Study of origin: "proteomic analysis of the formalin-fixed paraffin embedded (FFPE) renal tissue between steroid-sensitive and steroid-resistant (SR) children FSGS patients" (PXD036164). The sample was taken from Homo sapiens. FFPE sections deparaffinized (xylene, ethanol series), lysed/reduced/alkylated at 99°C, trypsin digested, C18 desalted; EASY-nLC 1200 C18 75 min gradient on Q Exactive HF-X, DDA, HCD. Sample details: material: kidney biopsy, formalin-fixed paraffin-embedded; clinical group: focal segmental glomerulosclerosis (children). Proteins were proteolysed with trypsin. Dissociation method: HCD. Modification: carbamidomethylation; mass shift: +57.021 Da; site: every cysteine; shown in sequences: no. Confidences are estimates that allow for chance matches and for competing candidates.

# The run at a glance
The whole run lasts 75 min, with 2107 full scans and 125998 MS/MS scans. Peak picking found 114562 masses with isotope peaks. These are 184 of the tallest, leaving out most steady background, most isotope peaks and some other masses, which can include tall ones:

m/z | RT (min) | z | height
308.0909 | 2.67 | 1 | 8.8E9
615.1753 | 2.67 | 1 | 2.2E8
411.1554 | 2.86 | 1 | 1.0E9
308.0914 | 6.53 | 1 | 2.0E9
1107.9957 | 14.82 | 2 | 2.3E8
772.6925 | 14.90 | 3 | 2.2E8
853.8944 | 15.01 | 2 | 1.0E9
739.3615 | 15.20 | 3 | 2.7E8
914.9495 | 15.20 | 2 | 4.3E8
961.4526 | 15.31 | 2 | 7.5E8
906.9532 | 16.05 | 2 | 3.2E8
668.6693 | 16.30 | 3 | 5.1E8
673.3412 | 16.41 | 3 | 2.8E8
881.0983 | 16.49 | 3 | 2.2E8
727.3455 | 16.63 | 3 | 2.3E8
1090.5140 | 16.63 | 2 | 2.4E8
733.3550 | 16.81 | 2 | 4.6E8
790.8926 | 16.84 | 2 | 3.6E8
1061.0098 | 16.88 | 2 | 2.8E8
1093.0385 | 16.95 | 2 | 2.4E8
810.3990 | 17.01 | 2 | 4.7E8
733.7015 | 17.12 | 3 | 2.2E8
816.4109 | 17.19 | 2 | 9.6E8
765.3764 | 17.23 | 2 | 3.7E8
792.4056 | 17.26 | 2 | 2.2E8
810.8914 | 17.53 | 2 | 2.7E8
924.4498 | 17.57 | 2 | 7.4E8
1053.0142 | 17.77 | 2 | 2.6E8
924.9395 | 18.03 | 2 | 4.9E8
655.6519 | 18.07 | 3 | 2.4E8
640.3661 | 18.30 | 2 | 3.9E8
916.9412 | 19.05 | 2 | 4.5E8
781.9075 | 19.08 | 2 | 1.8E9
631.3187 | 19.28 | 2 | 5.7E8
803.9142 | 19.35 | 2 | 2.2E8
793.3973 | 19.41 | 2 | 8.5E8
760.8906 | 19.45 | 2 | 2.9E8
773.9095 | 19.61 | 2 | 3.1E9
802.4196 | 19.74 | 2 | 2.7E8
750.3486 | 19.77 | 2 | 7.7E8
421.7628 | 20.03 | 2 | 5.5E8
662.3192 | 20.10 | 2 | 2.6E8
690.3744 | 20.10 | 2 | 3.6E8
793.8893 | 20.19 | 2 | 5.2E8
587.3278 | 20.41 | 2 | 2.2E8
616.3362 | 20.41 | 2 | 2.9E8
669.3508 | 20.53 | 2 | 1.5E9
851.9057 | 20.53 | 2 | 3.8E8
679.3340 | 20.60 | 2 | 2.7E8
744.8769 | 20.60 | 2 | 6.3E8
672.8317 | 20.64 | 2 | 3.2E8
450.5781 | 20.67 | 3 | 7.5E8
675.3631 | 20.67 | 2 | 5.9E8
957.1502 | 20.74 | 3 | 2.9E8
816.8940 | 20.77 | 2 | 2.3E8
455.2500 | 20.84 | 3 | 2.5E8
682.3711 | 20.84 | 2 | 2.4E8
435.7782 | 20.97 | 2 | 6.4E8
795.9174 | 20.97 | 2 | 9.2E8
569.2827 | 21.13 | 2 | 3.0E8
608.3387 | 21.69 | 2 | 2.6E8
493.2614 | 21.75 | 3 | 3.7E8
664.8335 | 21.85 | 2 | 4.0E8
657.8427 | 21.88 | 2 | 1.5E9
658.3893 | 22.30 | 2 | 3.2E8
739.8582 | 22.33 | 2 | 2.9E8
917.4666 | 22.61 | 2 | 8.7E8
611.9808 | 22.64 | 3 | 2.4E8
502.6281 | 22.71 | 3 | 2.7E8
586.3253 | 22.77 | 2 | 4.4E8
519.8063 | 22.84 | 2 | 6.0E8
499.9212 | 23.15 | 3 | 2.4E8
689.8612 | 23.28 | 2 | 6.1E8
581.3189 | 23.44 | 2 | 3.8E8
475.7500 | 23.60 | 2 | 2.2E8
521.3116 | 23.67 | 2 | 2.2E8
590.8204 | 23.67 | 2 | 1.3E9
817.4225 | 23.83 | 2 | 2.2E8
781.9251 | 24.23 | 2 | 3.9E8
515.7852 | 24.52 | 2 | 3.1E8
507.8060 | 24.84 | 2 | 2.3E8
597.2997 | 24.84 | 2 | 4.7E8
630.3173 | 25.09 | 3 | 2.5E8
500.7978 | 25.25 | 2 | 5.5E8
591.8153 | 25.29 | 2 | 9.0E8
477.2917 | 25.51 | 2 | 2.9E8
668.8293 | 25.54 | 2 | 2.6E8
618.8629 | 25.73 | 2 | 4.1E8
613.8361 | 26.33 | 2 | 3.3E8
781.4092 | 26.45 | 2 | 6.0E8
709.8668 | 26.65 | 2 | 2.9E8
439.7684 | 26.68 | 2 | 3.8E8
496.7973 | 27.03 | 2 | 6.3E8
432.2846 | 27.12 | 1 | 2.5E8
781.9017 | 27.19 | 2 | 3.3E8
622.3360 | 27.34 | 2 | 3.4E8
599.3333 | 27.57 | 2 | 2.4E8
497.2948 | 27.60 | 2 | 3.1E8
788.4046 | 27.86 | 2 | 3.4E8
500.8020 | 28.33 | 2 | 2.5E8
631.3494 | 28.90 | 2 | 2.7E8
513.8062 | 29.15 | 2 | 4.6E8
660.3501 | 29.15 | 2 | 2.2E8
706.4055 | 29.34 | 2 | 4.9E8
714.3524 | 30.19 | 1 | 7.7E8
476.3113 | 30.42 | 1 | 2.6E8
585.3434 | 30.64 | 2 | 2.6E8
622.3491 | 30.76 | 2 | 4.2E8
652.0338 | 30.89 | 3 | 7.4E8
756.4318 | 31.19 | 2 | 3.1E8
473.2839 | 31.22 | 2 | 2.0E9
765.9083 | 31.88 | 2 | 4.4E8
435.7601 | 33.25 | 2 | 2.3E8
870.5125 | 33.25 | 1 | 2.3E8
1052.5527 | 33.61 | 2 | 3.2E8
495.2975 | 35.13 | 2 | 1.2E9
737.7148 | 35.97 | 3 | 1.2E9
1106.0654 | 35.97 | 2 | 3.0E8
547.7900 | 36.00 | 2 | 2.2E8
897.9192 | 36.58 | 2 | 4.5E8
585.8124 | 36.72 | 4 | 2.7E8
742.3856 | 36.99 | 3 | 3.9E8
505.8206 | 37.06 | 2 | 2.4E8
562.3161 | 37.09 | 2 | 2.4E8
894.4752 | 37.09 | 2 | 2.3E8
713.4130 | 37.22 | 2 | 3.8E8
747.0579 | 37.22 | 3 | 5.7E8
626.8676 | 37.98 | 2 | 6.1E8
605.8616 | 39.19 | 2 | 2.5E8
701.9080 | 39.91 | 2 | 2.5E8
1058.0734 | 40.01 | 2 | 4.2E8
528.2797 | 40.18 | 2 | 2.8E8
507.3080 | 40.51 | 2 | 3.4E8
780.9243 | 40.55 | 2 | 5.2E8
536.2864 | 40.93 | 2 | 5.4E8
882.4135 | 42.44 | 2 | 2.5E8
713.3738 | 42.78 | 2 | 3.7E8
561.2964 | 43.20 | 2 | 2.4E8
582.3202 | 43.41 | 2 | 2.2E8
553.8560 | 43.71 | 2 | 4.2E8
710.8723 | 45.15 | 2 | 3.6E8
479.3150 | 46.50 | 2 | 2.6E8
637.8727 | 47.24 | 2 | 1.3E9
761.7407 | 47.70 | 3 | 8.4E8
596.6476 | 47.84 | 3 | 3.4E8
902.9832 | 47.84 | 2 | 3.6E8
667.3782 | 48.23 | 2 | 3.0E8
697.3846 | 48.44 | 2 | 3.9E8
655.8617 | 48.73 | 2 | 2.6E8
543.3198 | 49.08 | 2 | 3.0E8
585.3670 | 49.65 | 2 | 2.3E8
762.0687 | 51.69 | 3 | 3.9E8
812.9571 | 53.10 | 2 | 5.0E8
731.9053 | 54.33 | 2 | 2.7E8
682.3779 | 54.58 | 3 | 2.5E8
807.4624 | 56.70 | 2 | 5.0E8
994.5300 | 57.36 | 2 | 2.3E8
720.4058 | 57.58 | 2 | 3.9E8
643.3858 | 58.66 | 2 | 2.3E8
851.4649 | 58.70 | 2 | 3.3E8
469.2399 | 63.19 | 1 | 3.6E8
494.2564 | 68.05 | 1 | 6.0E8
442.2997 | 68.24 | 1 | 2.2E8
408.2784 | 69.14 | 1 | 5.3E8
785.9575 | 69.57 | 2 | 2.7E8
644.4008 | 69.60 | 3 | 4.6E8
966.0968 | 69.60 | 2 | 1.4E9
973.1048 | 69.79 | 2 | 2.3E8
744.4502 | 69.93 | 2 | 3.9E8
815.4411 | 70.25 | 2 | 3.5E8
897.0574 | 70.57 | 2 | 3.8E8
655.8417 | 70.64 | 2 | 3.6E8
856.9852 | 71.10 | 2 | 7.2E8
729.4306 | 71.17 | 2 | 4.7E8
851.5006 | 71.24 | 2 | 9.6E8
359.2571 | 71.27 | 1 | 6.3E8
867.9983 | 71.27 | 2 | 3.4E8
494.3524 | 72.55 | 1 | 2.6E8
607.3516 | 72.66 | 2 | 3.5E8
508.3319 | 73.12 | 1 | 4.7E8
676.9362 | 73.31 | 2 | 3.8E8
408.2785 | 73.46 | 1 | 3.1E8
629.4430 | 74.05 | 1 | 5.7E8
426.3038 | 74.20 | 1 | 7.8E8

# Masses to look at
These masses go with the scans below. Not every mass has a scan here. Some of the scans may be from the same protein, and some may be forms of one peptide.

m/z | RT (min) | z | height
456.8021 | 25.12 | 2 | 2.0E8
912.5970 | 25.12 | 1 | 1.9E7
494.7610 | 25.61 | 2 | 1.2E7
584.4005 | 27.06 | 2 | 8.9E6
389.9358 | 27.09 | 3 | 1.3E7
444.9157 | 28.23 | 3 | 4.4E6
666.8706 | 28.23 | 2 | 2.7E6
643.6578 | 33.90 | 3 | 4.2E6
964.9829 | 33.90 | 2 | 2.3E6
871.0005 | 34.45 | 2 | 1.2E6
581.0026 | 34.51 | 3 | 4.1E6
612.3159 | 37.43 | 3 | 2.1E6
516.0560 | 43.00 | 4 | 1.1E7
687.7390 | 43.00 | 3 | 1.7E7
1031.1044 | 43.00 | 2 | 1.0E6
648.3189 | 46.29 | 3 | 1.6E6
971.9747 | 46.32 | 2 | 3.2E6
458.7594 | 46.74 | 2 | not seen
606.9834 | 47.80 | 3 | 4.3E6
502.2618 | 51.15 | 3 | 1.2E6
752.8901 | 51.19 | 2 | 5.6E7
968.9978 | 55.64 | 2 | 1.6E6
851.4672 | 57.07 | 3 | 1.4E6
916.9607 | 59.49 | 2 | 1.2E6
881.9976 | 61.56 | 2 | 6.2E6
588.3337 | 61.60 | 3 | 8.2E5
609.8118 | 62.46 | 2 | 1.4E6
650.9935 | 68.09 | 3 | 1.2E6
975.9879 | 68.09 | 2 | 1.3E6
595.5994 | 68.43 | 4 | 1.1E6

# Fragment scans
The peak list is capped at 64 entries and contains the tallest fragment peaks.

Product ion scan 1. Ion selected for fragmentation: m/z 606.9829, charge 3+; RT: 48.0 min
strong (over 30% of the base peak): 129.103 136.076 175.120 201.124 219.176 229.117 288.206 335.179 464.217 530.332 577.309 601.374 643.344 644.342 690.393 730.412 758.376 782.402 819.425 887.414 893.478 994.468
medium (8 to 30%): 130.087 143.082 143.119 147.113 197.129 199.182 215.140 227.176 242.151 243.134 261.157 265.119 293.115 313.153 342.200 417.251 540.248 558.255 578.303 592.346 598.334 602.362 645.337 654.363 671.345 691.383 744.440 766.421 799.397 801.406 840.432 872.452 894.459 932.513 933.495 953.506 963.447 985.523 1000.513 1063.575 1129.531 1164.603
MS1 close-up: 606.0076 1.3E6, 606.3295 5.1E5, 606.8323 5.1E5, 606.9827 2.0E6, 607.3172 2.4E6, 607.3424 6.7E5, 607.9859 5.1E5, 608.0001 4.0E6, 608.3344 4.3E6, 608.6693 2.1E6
Hits: no reliable match

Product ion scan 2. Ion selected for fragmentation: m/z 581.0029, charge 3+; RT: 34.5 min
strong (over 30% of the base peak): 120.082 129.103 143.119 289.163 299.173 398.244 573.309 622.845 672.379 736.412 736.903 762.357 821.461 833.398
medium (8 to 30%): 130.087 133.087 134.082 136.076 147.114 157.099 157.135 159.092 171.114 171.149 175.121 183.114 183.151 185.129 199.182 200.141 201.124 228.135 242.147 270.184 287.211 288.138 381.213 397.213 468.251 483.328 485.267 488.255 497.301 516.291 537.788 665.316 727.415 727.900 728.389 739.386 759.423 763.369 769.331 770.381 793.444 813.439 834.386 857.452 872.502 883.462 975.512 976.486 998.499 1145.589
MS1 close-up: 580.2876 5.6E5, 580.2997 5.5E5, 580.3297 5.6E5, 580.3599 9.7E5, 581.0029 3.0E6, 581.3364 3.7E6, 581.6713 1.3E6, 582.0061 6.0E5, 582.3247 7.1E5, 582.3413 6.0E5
Hits:
1. VGLQVVAVK[Methyl]APGFGDNR [fairly high, 90%]
Matched peaks: y1 = 175.121, y2 = 289.163, y6 = 665.316, y7 = 762.357, y8 = 833.398, y9 = 975.512, y9(2+) = 488.255, y10(2+) = 537.788, y11 = 1145.589, y11(2+) = 573.309, y12(2+) = 622.845, y13(2+) = 672.379, y14(2+) = 736.412, y16(2+) = 821.461, b2 = 157.099, b3 = 270.184, b4 = 398.244, b5 = 497.301, y14-H2O(2+) = 727.415, y14-NH3(2+) = 727.900, b4-NH3 = 381.213, a2 = 129.103, int GL-CO = 143.119, int GL = 171.114, int QV-CO = 200.141, int QV = 228.135, int GLQ = 299.173, F immonium = 120.082

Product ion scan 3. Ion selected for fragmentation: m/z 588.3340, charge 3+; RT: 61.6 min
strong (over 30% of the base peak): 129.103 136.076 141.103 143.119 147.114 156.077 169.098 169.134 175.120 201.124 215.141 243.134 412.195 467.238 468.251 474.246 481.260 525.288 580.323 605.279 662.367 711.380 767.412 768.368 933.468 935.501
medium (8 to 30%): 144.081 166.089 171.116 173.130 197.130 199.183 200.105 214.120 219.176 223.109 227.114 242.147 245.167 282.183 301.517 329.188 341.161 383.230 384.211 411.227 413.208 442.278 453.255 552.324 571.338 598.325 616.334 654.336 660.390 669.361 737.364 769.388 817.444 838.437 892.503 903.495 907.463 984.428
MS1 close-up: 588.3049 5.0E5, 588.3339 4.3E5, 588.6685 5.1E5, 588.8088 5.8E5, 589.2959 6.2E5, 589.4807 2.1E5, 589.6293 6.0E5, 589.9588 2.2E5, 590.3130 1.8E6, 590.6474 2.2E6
Hits:
1. ISSIQSIVPALEIANAH [high, 99%]
Matched peaks: y1 = 156.077, y2 = 227.114, y3 = 341.161, y4 = 412.195, y5 = 525.288, y6 = 654.336, y7 = 767.412, y7(2+) = 384.211, y8 = 838.437, y9 = 935.501, y9(2+) = 468.251, b2 = 201.124, b6 = 616.334, b4-H2O = 383.230, b6-H2O = 598.325, a2 = 173.130, int PAL = 282.183, int PALE = 411.227

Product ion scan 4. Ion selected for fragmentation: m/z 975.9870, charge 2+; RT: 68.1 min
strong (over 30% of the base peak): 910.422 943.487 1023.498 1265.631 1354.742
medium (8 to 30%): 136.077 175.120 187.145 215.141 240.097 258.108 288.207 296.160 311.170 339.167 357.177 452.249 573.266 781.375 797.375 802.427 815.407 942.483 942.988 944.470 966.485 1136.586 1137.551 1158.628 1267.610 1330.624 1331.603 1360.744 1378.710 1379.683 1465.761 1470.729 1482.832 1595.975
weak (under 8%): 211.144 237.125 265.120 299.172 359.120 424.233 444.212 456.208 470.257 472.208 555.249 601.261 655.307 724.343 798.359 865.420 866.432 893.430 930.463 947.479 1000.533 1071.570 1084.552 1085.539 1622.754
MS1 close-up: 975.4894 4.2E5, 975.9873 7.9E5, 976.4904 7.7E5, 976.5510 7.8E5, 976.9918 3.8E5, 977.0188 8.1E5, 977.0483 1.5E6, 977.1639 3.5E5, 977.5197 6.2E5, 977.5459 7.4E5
Hits:
1. TLNDELEIIEGMK[Formyl]FDR [fairly high, 90%]
Matched peaks: y1 = 175.120, y5 = 724.343, y6 = 781.375, y7 = 910.422, y8 = 1023.498, y9 = 1136.586, y10 = 1265.631, y11 = 1378.710, y13 = 1622.754, b2 = 215.141, b4 = 444.212, b5 = 573.266, b3-H2O = 311.170, b5-H2O = 555.249, b7-H2O = 797.375, b7-NH3 = 798.359, a2 = 187.145, int NDE = 359.120, int LNDE = 472.208

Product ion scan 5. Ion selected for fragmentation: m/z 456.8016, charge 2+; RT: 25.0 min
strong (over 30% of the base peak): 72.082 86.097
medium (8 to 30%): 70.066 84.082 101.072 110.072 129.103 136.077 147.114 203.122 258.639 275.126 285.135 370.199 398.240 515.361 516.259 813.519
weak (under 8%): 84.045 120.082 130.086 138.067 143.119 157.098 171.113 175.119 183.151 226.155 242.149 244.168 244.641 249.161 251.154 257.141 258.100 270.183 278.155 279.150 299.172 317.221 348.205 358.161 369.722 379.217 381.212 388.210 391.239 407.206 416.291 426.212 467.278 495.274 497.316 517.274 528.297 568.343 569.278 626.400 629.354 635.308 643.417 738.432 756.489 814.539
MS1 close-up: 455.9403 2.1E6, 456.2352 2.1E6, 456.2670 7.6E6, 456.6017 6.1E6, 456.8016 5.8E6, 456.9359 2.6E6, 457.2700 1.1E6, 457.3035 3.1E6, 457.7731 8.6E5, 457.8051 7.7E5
Against scan 2, the neutral mass is about 828.40 Da lighter. The peaks in common include that scan's b2, b3 and b4. Moved by the same mass: that scan's y9 to 147.114 (y1 here).
Hits:
1. VGLQVVAVK [high, 99%]
Matched peaks: y1 = 147.114, y3 = 317.221, y4 = 416.291, y5 = 515.361, y6 = 643.417, y7 = 756.489, y8 = 813.519, b2 = 157.098, b3 = 270.183, b4 = 398.240, b5 = 497.316, y1-NH3 = 130.086, y6-NH3 = 626.400, b4-NH3 = 381.212, a2 = 129.103, int GL-CO = 143.119, int GL = 171.113, int LQ = 242.149, int GLQ = 299.172, V immonium = 72.082, Q-NH3 immonium = 84.045, K-NH3 immonium = 84.082, L/I immonium = 86.097, Q immonium = 101.072

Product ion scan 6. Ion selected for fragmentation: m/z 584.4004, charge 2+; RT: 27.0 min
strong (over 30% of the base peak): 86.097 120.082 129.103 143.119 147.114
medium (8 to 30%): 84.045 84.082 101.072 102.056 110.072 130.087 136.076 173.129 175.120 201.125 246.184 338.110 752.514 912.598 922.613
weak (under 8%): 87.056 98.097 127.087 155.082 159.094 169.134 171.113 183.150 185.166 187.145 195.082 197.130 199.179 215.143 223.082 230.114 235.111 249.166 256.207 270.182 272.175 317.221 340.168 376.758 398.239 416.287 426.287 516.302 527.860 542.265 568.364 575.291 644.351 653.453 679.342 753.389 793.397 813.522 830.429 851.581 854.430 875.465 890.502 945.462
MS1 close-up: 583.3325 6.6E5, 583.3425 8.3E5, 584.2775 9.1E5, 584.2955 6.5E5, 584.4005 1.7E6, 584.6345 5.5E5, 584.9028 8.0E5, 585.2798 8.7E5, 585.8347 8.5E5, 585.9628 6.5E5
Compared with scan 5, this peptide measures about 255.20 Da heavier. Shared peaks include scan 5's y1, y3, y4 and y8. Shifted by that mass: scan 5's b4 to 653.453 (b6 here), b5 to 752.514 (b7 here).
Hits:
1. LK[Methyl]VGLQVVAVK [fairly high, 90%]
Matched peaks: y1 = 147.114, y2 = 246.184, y3 = 317.221, y4 = 416.287, y8 = 813.522, y9 = 912.598, y10(2+) = 527.860, b2 = 256.207, b6 = 653.453, b7 = 752.514, b7(2+) = 376.758, b8 = 851.581, b8(2+) = 426.287, b9 = 922.613, y1-H2O = 129.103, y1-NH3 = 130.087, int VGL = 270.182, Q-NH3 immonium = 84.045, K-NH3 immonium = 84.082, L/I immonium = 86.097, Q immonium = 101.072

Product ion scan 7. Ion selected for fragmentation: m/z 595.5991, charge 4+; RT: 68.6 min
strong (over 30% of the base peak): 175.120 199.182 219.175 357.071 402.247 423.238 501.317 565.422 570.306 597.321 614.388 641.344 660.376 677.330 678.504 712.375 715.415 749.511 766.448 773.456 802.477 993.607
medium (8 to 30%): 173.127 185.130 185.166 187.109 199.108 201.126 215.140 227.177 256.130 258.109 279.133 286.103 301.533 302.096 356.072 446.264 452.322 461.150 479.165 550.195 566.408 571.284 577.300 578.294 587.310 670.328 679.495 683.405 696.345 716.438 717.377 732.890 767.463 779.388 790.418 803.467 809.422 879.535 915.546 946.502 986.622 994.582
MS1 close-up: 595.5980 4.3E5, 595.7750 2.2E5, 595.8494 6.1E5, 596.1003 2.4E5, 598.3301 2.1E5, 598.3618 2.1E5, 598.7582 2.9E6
Hits:
1. K[Methyl]PLVIIAEDVDGEALSTLVLNR [very low, 35%]
Matched peaks: y1 = 175.120, y3 = 402.247, y4 = 501.317, y5 = 614.388, y7 = 802.477, y8 = 915.546, b4 = 452.322, b6 = 678.504, b9 = 993.607, b14(2+) = 732.890, int GEA = 258.109

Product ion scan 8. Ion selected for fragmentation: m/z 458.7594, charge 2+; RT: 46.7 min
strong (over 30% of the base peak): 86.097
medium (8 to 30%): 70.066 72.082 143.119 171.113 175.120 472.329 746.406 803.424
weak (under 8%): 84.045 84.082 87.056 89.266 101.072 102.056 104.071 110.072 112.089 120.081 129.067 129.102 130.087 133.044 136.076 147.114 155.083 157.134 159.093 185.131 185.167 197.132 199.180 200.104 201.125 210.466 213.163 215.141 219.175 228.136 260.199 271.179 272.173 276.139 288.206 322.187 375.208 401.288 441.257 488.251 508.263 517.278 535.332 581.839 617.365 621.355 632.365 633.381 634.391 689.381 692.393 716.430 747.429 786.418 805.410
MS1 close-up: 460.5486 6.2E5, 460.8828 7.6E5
Hits:
1. LGGGCALLR [high, 99%]
Matched peaks: y1 = 175.120, y2 = 288.206, y3 = 401.288, y4 = 472.329, y5 = 632.365, y6 = 689.381, y7 = 746.406, y8 = 803.424, b2 = 171.113, b3 = 228.136, y2-NH3 = 271.179, a2 = 143.119, int AL-CO = 157.134, int AL = 185.131, L/I immonium = 86.097, R-NH3 immonium = 112.089, C(cam) immonium = 133.044

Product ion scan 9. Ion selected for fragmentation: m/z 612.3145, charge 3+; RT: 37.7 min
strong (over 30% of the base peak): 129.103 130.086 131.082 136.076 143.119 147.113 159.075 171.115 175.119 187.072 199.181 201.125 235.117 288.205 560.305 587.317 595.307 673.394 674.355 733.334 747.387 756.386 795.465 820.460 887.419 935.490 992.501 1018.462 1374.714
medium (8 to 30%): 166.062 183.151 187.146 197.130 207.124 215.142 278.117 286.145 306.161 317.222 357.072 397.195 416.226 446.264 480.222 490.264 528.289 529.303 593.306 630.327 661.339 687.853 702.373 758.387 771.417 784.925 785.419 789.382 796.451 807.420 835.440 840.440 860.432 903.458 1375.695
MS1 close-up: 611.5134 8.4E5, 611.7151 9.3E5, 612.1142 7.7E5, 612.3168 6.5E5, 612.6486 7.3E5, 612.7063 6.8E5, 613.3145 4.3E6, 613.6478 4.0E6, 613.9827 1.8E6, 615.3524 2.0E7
Hits:
1. D[Methyl]GKTLNDELEIIEGM[Oxidation]K [very low, 25%]
2. DGK[Methyl]TLNDELEIIEGM[Oxidation]K [very low, 15%]
Localization is not certain.
Matched peaks for the first candidate: y1 = 147.113, y4 = 480.222, y5 = 593.306, y7 = 835.440, b2 = 187.072, b5 = 529.303, b7 = 758.387, b8 = 887.419, y1-H2O = 129.103, y1-NH3 = 130.086, a2 = 159.075

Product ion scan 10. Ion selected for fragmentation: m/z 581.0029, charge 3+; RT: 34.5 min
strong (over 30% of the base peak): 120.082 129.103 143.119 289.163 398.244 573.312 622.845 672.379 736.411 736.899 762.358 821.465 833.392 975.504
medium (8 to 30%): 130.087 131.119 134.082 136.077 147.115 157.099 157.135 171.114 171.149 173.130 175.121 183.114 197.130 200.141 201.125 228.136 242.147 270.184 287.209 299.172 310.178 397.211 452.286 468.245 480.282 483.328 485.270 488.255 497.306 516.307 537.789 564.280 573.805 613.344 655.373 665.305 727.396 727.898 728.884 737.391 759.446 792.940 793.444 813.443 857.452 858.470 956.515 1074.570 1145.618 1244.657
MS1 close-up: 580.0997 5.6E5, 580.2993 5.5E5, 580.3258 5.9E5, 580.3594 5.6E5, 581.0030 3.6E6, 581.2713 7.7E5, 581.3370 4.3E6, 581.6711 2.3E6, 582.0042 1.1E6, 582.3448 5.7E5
The same precursor as scan 2 and at about the same time. The peaks in common include scan 2's y9, y9(2+), y10(2+), y11(2+), y12(2+), y13(2+), y14(2+) and y16(2+).
Hits:
1. VGLQVVAVK[Methyl]APGFGDNR [fairly high, 90%]
Matched peaks: y1 = 175.121, y2 = 289.163, y6 = 665.305, y7 = 762.358, y8 = 833.392, y9 = 975.504, y9(2+) = 488.255, y10 = 1074.570, y10(2+) = 537.789, y11 = 1145.618, y11(2+) = 573.312, y12(2+) = 622.845, y13(2+) = 672.379, y14(2+) = 736.411, y15(2+) = 792.940, y16(2+) = 821.465, b2 = 157.099, b3 = 270.184, b4 = 398.244, b5 = 497.306, y14-H2O(2+) = 727.396, y14-NH3(2+) = 727.898, b5-NH3 = 480.282, a2 = 129.103, int GL-CO = 143.119, int GL = 171.114, int QV-CO = 200.141, int QV = 228.136, int GLQ = 299.172, F immonium = 120.082, y15(2+) M+1 = 793.444

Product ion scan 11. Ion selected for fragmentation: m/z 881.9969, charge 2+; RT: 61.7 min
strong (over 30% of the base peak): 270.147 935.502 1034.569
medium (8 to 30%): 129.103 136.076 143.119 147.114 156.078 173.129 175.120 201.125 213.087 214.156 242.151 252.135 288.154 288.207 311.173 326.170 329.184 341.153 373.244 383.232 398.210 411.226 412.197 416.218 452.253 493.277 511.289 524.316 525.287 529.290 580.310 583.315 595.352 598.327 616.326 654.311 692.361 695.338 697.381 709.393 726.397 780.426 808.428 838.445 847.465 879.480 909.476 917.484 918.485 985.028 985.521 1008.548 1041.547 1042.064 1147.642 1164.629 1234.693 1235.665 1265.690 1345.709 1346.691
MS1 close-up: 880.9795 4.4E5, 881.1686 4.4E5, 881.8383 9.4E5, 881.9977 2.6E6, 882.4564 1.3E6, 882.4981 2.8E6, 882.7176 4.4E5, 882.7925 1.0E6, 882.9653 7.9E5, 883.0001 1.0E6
Same neutral mass as scan 3, at another charge and at about the same time. Shared peaks include scan 3's b2, b6, y1, y3, y4, y5, y8 and y9.
Hits:
1. ISSIQSIVPALEIANAH [high, 99%]
Matched peaks: y1 = 156.078, y3 = 341.153, y4 = 412.197, y5 = 525.287, y6 = 654.311, y8 = 838.445, y9 = 935.502, y10 = 1034.569, y11 = 1147.642, y12 = 1234.693, b2 = 201.125, b3 = 288.154, b5 = 529.290, b6 = 616.326, y9-H2O = 917.484, y9-NH3 = 918.485, y13-NH3 = 1345.709, b3-H2O = 270.147, b4-H2O = 383.232, b5-H2O = 511.289, b6-H2O = 598.327, a2 = 173.129, int IQ-CO = 214.156, int IQ = 242.151, int SIQ-H2O = 311.173, int SIQ = 329.184, int PALE = 411.226, int SSIQ = 416.218, int PALEIA = 595.352

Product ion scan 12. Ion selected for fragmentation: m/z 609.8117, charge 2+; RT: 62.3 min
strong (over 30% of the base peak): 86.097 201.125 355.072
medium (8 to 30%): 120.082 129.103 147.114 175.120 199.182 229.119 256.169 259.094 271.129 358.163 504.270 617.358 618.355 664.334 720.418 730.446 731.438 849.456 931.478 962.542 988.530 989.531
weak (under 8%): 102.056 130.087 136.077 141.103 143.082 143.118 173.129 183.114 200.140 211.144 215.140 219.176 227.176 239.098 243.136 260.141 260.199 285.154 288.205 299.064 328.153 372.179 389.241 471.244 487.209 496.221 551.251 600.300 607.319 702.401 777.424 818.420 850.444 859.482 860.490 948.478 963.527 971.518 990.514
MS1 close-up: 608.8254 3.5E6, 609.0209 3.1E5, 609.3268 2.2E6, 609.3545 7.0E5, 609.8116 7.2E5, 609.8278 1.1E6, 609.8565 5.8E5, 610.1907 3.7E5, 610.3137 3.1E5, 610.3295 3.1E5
Hits:
1. [Formyl]-EIGNIISDAMK [medium, 75%]
Matched peaks: y1 = 147.114, y5 = 551.251, y6 = 664.334, y7 = 777.424, y9 = 948.478, b2 = 271.129, b3 = 328.153, y1-H2O = 129.103, y1-NH3 = 130.087, y2-H2O = 260.141, a2 = 243.136, int IGN = 285.154, L/I immonium = 86.097, E immonium = 102.056

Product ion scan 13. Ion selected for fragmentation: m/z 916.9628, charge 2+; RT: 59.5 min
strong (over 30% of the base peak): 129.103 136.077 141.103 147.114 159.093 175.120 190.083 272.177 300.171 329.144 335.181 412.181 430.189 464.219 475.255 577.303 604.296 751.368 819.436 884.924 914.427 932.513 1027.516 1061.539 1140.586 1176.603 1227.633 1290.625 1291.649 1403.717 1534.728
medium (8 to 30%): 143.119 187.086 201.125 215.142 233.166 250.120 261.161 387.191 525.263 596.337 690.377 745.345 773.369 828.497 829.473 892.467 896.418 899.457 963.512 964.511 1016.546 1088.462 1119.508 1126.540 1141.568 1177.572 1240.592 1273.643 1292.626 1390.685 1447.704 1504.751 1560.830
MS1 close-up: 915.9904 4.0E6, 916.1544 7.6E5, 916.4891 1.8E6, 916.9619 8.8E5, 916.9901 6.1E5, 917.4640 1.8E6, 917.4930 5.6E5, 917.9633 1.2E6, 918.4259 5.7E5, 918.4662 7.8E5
Hits:
1. DGK[Formyl]TLNDELEIIEGMK [medium, 70%]
2. [Formyl]-DGKTLNDELEIIEGMK [very low, 20%]
Localization is not certain.
Matched peaks for the first candidate: y1 = 147.114, y3 = 335.181, y4 = 464.219, y5 = 577.303, y6 = 690.377, y7 = 819.436, y8 = 932.513, y9 = 1061.539, y10 = 1176.603, y11 = 1290.625, y12 = 1403.717, y13 = 1504.751, b3 = 329.144, b4 = 430.189, y1-H2O = 129.103, b4-H2O = 412.181, b5-H2O = 525.263

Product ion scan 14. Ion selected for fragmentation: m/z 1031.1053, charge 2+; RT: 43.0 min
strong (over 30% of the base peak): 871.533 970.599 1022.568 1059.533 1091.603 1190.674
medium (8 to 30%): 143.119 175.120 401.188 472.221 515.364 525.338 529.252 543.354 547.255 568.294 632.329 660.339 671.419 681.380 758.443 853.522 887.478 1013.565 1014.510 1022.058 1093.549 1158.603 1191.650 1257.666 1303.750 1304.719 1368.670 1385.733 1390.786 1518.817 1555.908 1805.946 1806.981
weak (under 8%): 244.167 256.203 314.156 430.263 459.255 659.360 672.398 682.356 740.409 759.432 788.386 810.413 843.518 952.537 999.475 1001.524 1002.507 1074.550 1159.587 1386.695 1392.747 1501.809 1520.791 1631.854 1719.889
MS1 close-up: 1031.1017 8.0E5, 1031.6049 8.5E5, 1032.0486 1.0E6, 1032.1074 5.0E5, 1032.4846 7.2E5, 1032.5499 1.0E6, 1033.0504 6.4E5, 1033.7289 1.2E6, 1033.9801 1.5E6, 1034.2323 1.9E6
Hits:
1. K[Methyl]ISSIQSIVPALEIANAHR [fairly high, 90%]
Matched peaks: y1 = 175.120, y5 = 568.294, y6 = 681.380, y7 = 810.413, y10 = 1091.603, y11 = 1190.674, y12 = 1303.750, y13 = 1390.786, y14 = 1518.817, b2 = 256.203, b4 = 430.263, b5 = 543.354, b6 = 671.419, b7 = 758.443, b8 = 871.533, b9 = 970.599, y14-NH3 = 1501.809, b5-H2O = 525.338, b8-H2O = 853.522, p-NH3(2+) = 1022.568

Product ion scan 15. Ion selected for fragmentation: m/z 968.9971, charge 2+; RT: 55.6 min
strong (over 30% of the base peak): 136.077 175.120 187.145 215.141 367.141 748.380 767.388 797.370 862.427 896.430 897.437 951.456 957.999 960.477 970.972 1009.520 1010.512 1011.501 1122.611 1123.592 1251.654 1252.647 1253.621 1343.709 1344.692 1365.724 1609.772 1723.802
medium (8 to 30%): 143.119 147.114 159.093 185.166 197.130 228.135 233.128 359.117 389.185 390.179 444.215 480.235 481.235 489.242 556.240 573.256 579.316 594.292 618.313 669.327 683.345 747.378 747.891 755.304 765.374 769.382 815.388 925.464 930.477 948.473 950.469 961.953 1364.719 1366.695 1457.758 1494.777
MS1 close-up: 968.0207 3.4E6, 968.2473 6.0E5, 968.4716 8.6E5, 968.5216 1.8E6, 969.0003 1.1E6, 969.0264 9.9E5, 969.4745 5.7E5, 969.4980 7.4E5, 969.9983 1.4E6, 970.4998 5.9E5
Relative to scan 4, this peptide measures about 13.98 Da lighter. The peaks in common include scan 4's b2, b4, b5 and y1. Moved by the same mass: that scan's y6 to 767.388, y7 to 896.430, y8 to 1009.520, y9 to 1122.611, y10 to 1251.654.
Hits:
1. TLNDELEIIEGMK[Methyl]FDR [medium, 65%]
2. TLNDELEIIEGMKFD[Methyl]R [very low, 20%]
Localization is not certain.
Matched peaks for the first candidate: y1 = 175.120, y4 = 579.316, y6 = 767.388, y7 = 896.430, y8 = 1009.520, y9 = 1122.611, y10 = 1251.654, y11 = 1364.719, y12(2+) = 747.378, b2 = 215.141, b4 = 444.215, b5 = 573.256, b7 = 815.388, b2-H2O = 197.130, b5-NH3 = 556.240, b7-H2O = 797.370, a2 = 187.145, p-NH3(2+) = 960.477, y7 M+1 = 897.437, y10 M+1 = 1252.647

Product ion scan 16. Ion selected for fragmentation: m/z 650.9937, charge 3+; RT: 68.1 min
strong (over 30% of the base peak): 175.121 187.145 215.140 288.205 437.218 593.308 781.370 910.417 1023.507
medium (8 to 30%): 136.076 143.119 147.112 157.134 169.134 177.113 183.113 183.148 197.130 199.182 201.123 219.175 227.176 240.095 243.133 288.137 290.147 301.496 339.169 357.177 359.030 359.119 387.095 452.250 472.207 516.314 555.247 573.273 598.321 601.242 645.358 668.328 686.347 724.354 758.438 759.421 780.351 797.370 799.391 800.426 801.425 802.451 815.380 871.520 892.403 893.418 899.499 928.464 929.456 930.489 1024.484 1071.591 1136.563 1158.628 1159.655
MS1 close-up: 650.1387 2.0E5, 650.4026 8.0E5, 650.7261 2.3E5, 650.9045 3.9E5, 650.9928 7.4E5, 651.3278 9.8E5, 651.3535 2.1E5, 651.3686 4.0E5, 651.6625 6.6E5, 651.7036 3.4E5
Same neutral mass as scan 4, in a different charge state and at about the same time. Recurring here: scan 4's b2, y1, y5, y6, y7, y8 and y9.
Hits:
1. TLNDELEIIEGMK[Formyl]FDR [fairly high, 90%]
Matched peaks: y1 = 175.121, y2 = 290.147, y3 = 437.218, y4 = 593.308, y5 = 724.354, y6 = 781.370, y7 = 910.417, y8 = 1023.507, y9 = 1136.563, b2 = 215.140, b6 = 686.347, b7 = 815.380, b8 = 928.464, y7-H2O = 892.403, b2-H2O = 197.130, b5-H2O = 555.247, b6-H2O = 668.328, b7-H2O = 797.370, a2 = 187.145, int II-CO = 199.182, int II = 227.176, int EL = 243.133, int MK[Formyl] = 288.137, int LNDE = 472.207

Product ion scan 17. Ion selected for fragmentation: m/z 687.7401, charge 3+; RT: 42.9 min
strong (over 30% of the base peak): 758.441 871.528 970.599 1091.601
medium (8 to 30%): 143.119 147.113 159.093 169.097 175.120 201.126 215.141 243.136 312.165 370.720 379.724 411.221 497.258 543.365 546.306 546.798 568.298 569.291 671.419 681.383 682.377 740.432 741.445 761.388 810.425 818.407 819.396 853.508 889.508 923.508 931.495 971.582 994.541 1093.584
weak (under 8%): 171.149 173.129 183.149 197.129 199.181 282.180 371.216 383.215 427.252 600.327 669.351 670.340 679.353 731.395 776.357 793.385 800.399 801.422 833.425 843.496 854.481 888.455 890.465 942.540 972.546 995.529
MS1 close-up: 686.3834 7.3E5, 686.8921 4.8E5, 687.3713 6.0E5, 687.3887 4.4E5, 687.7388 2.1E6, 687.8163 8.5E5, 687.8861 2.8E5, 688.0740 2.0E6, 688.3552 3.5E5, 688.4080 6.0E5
Same neutral mass as scan 14, in a different charge state and at about the same time. Recurring here: scan 14's b7, b8, b9, y1, y5, y6, y7 and y10.
Hits:
1. K[Methyl]ISSIQSIVPALEIANAHR [fairly high, 90%]
Matched peaks: y1 = 175.120, y3 = 383.215, y4 = 497.258, y5 = 568.298, y6 = 681.383, y7 = 810.425, y8 = 923.508, y9 = 994.541, y10 = 1091.601, y10(2+) = 546.306, b6 = 671.419, b7 = 758.441, b7(2+) = 379.724, b8 = 871.528, b9 = 970.599, b7-H2O = 740.432, b7-H2O(2+) = 370.720, b7-NH3(2+) = 371.216, b8-H2O = 853.508, int PA = 169.097, int IS-CO = 173.129, int VP = 197.129, int IS = 201.126, int LE-CO = 215.141, int LE = 243.136, int PAL = 282.180

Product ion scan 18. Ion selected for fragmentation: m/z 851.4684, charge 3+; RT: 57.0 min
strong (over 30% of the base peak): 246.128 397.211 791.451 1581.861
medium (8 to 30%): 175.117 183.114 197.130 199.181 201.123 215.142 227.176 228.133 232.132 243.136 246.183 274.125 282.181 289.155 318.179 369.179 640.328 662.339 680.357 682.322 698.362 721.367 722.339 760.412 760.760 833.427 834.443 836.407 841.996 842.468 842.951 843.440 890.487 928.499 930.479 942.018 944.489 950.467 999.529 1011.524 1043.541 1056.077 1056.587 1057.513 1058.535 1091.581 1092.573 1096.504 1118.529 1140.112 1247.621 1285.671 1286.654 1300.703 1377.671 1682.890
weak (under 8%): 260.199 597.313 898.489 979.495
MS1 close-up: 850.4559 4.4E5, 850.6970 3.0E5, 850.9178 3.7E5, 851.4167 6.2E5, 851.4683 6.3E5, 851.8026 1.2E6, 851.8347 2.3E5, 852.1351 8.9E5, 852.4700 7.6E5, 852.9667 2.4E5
Hits:
1. CIPALDSLTPANEDQK[Methyl]IGIEIIK [very low, 20%]
2. CIPALDSLTPANEDQKIGIE[Methyl]IIK [very low, 5%]
3. CIPALDSLTPANE[Methyl]DQKIGIEIIK [very low, 5%]
4. CIPALDSLTPANED[Methyl]QKIGIEIIK [very low, 5%]
Localization is not certain.
Matched peaks for the first candidate: y2 = 260.199, y14 = 1581.861, y14(2+) = 791.451, y15 = 1682.890, y16(2+) = 898.489, y17(2+) = 942.018, y18(2+) = 999.529, y19(2+) = 1056.077, y20(2+) = 1091.581, y21(2+) = 1140.112, y21(3+) = 760.412, b2 = 274.125, a2 = 246.128, int IPA = 282.181, int PALDSL = 597.313, y19(2+) M+1 = 1056.587

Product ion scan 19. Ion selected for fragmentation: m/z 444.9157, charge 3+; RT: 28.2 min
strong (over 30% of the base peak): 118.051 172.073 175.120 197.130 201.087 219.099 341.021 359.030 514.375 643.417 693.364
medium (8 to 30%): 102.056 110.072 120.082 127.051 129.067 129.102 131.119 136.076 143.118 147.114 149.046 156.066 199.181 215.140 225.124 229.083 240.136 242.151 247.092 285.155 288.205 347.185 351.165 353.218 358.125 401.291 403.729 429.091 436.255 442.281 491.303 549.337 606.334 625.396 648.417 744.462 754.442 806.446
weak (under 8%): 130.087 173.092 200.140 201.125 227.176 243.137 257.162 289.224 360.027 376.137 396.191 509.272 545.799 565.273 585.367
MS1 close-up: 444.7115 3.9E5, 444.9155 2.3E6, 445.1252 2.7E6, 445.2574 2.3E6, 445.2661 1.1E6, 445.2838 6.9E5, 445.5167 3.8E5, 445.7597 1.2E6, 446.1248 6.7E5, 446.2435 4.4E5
Hits:
1. EIGNIISDAMK[Methyl]K [fairly high, 90%]
Matched peaks: y1 = 147.114, y2 = 289.224, y4 = 491.303, y5 = 606.334, y6 = 693.364, y6(2+) = 347.185, y7 = 806.446, y7(2+) = 403.729, y10(2+) = 545.799, b2 = 243.137, y1-H2O = 129.102, y1-NH3 = 130.087, b2-H2O = 225.124, b4-H2O = 396.191, b5-H2O = 509.272, a1 = 102.056, a2 = 215.140

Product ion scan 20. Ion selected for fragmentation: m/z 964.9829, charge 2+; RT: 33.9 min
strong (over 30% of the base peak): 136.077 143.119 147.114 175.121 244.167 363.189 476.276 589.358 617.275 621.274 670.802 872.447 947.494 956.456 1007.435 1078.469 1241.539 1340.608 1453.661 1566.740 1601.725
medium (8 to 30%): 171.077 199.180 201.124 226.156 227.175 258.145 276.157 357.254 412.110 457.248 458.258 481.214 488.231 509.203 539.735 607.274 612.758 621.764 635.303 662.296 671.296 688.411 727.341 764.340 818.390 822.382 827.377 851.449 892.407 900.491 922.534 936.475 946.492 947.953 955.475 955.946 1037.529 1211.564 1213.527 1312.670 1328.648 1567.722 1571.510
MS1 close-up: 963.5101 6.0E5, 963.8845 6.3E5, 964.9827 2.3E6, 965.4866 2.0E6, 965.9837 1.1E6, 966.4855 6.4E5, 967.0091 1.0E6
Hits:
1. GQK[Methyl]CEFQDAYVLLSEK [fairly high, 90%]
Matched peaks: y1 = 147.114, y2 = 276.157, y3 = 363.189, y4 = 476.276, y5 = 589.358, y6 = 688.411, y8 = 922.534, y11 = 1312.670, y13 = 1601.725, y14(2+) = 872.447, y15(2+) = 936.475, b4 = 488.231, b5 = 617.275, b6 = 764.340, b7 = 892.407, b8 = 1007.435, b9 = 1078.469, b9(2+) = 539.735, b10 = 1241.539, b10(2+) = 621.274, b11 = 1340.608, b11(2+) = 670.802, b12 = 1453.661, b12(2+) = 727.341, b13 = 1566.740, y2-H2O = 258.145, y4-H2O = 458.258, b10-NH3(2+) = 612.758, b11-NH3(2+) = 662.296, b14-H2O(2+) = 818.390, p-NH3(2+) = 956.456, int LL-CO = 199.180, int LS = 201.124, int LL = 227.175, Y immonium = 136.077

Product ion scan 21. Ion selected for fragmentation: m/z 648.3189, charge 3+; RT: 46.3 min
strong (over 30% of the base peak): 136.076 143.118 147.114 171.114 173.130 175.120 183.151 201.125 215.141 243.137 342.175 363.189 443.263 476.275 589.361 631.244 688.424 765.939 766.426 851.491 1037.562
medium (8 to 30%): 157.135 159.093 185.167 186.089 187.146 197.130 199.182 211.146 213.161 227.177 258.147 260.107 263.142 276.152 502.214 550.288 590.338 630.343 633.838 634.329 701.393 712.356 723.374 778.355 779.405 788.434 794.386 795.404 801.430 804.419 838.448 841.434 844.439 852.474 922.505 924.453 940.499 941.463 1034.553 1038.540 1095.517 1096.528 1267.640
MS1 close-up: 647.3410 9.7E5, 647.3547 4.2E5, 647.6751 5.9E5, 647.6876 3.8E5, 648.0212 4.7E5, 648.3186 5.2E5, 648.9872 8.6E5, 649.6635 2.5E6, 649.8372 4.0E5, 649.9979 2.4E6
Compared with scan 20, the neutral mass is about 13.98 Da heavier. The peaks in common include scan 20's y1, y2, y3, y4, y5 and y6. Moved by the same mass: scan 20's b4 to 502.214, b5 to 631.244.
Hits:
1. GQK[Formyl]CEFQDAYVLLSEK [fairly high, 85%]
Matched peaks: y1 = 147.114, y2 = 276.152, y3 = 363.189, y4 = 476.275, y5 = 589.361, y6 = 688.424, y7 = 851.491, y9 = 1037.562, b2 = 186.089, b3 = 342.175, b4 = 502.214, b5 = 631.244, y2-H2O = 258.147, y12-H2O(2+) = 712.356, Y immonium = 136.076

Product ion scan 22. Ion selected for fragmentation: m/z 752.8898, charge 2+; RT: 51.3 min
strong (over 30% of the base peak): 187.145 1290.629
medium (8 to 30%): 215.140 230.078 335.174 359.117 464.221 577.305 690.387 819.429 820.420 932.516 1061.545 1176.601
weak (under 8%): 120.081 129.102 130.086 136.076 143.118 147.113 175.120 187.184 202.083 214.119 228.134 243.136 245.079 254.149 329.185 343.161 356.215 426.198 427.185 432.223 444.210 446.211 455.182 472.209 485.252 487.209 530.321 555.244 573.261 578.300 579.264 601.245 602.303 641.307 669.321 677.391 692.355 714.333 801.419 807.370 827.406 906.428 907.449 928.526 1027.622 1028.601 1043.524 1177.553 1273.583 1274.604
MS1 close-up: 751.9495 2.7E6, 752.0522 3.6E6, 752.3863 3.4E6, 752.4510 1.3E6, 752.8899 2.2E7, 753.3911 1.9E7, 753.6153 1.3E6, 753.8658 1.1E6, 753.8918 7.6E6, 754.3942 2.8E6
Against scan 16, this peptide measures about 446.19 Da lighter. Recurring here: that scan's b2. Moved by the same mass: scan 16's y4 to 147.113 (y1 here), y6 to 335.174 (y3 here), y7 to 464.221 (y4 here), y8 to 577.305 (y5 here).
Hits:
1. TLNDELEIIEGMK [high, 99%]
Matched peaks: y1 = 147.113, y3 = 335.174, y4 = 464.221, y5 = 577.305, y6 = 690.387, y7 = 819.429, y8 = 932.516, y9 = 1061.545, y10 = 1176.601, y11 = 1290.629, b2 = 215.140, b3 = 329.185, b4 = 444.210, b5 = 573.261, y1-H2O = 129.102, y1-NH3 = 130.086, y4-H2O = 446.211, y7-H2O = 801.419, y11-NH3 = 1273.583, b4-H2O = 426.198, b4-NH3 = 427.185, b5-H2O = 555.244, b6-NH3 = 669.321, a2 = 187.145, int ND-CO = 202.083, int LN = 228.134, int ND = 230.078, int EL = 243.136, int DE = 245.079, int LND = 343.161, int LNDE = 472.209

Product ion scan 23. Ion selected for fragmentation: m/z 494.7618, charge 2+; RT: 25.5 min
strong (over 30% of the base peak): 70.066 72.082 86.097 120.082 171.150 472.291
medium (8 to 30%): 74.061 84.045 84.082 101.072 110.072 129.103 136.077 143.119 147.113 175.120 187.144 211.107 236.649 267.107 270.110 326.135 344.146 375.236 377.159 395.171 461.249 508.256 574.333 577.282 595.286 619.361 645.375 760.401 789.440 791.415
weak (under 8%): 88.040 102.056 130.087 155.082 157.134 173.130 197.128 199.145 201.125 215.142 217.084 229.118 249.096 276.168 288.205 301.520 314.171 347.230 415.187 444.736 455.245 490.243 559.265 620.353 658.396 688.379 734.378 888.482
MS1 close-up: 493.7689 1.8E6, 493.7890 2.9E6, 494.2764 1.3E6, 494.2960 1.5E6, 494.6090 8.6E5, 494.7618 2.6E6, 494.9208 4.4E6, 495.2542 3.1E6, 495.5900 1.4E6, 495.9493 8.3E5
Hits:
1. [Formyl]-VTDALNATR [fairly high, 90%]
Matched peaks: y1 = 175.120, y2 = 276.168, y4 = 461.249, y5 = 574.333, y6 = 645.375, y7 = 760.401, b2 = 229.118, b3 = 344.146, b4 = 415.187, b2-H2O = 211.107, b3-H2O = 326.135, a2 = 201.125, V immonium = 72.082, T immonium = 74.061, L/I immonium = 86.097, D immonium = 88.040

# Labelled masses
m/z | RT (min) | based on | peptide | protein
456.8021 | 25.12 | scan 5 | VGLQVVAVK | HSPD1
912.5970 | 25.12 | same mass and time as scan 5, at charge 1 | VGLQVVAVK | HSPD1
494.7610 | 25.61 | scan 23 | [Formyl]-VTDALNATR | HSPD1
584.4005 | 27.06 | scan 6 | LK[Methyl]VGLQVVAVK | HSPD1
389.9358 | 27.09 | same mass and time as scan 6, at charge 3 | LK[Methyl]VGLQVVAVK | HSPD1
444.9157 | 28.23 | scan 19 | EIGNIISDAMK[Methyl]K | HSPD1
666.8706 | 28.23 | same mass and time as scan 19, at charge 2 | EIGNIISDAMK[Methyl]K | HSPD1
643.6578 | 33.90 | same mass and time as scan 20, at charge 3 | GQK[Methyl]CEFQDAYVLLSEK | HSPD1
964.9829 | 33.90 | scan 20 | GQK[Methyl]CEFQDAYVLLSEK | HSPD1
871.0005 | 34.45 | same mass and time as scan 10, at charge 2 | VGLQVVAVK[Methyl]APGFGDNR | HSPD1
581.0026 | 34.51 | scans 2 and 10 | VGLQVVAVK[Methyl]APGFGDNR | HSPD1
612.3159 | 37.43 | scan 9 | D[Methyl]GKTLNDELEIIEGM[Oxidation]K (only a guess) | HSPD1, if the peptide is right
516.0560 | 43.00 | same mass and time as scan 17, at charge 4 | K[Methyl]ISSIQSIVPALEIANAHR | HSPD1
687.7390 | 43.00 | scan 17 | K[Methyl]ISSIQSIVPALEIANAHR | HSPD1
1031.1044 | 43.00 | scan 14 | K[Methyl]ISSIQSIVPALEIANAHR | HSPD1
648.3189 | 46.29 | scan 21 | GQK[Formyl]CEFQDAYVLLSEK | HSPD1
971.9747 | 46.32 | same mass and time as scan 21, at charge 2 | GQK[Formyl]CEFQDAYVLLSEK | HSPD1
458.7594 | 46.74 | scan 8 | LGGGCALLR | HSPD1
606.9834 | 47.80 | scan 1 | unknown | -
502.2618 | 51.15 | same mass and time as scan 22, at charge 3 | TLNDELEIIEGMK | HSPD1
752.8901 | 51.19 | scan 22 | TLNDELEIIEGMK | HSPD1
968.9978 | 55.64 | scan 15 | TLNDELEIIEGMK[Methyl]FDR (site uncertain) | HSPD1
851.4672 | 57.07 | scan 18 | CIPALDSLTPANEDQK[Methyl]IGIEIIK (only a guess) | HSPD1, if the peptide is right
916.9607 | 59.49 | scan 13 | DGK[Formyl]TLNDELEIIEGMK (site uncertain) | HSPD1
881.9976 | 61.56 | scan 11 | ISSIQSIVPALEIANAH | HSPD1
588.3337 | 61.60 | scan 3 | ISSIQSIVPALEIANAH | HSPD1
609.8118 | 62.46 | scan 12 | [Formyl]-EIGNIISDAMK (uncertain) | HSPD1, if the peptide is right
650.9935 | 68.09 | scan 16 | TLNDELEIIEGMK[Formyl]FDR | HSPD1
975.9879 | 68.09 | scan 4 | TLNDELEIIEGMK[Formyl]FDR | HSPD1
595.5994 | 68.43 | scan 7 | K[Methyl]PLVIIAEDVDGEALSTLVLNR (only a guess) | HSPD1, if the peptide is right

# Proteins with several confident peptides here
- Scans 2, 3, 4, 5, 6, 8, 10, 11, 13, 14, 15, 16, 17, 19, 20, 21, 22 and 23: 12 peptides of 60 kDa heat shock protein, mitochondrial (HSPD1, P10809). These scans cover residues 181-192, 203-221, 234-268, 291-309, 421-429 and 438-446 of its 573 residues. Scans 7, 9, 12 and 18 may belong here too.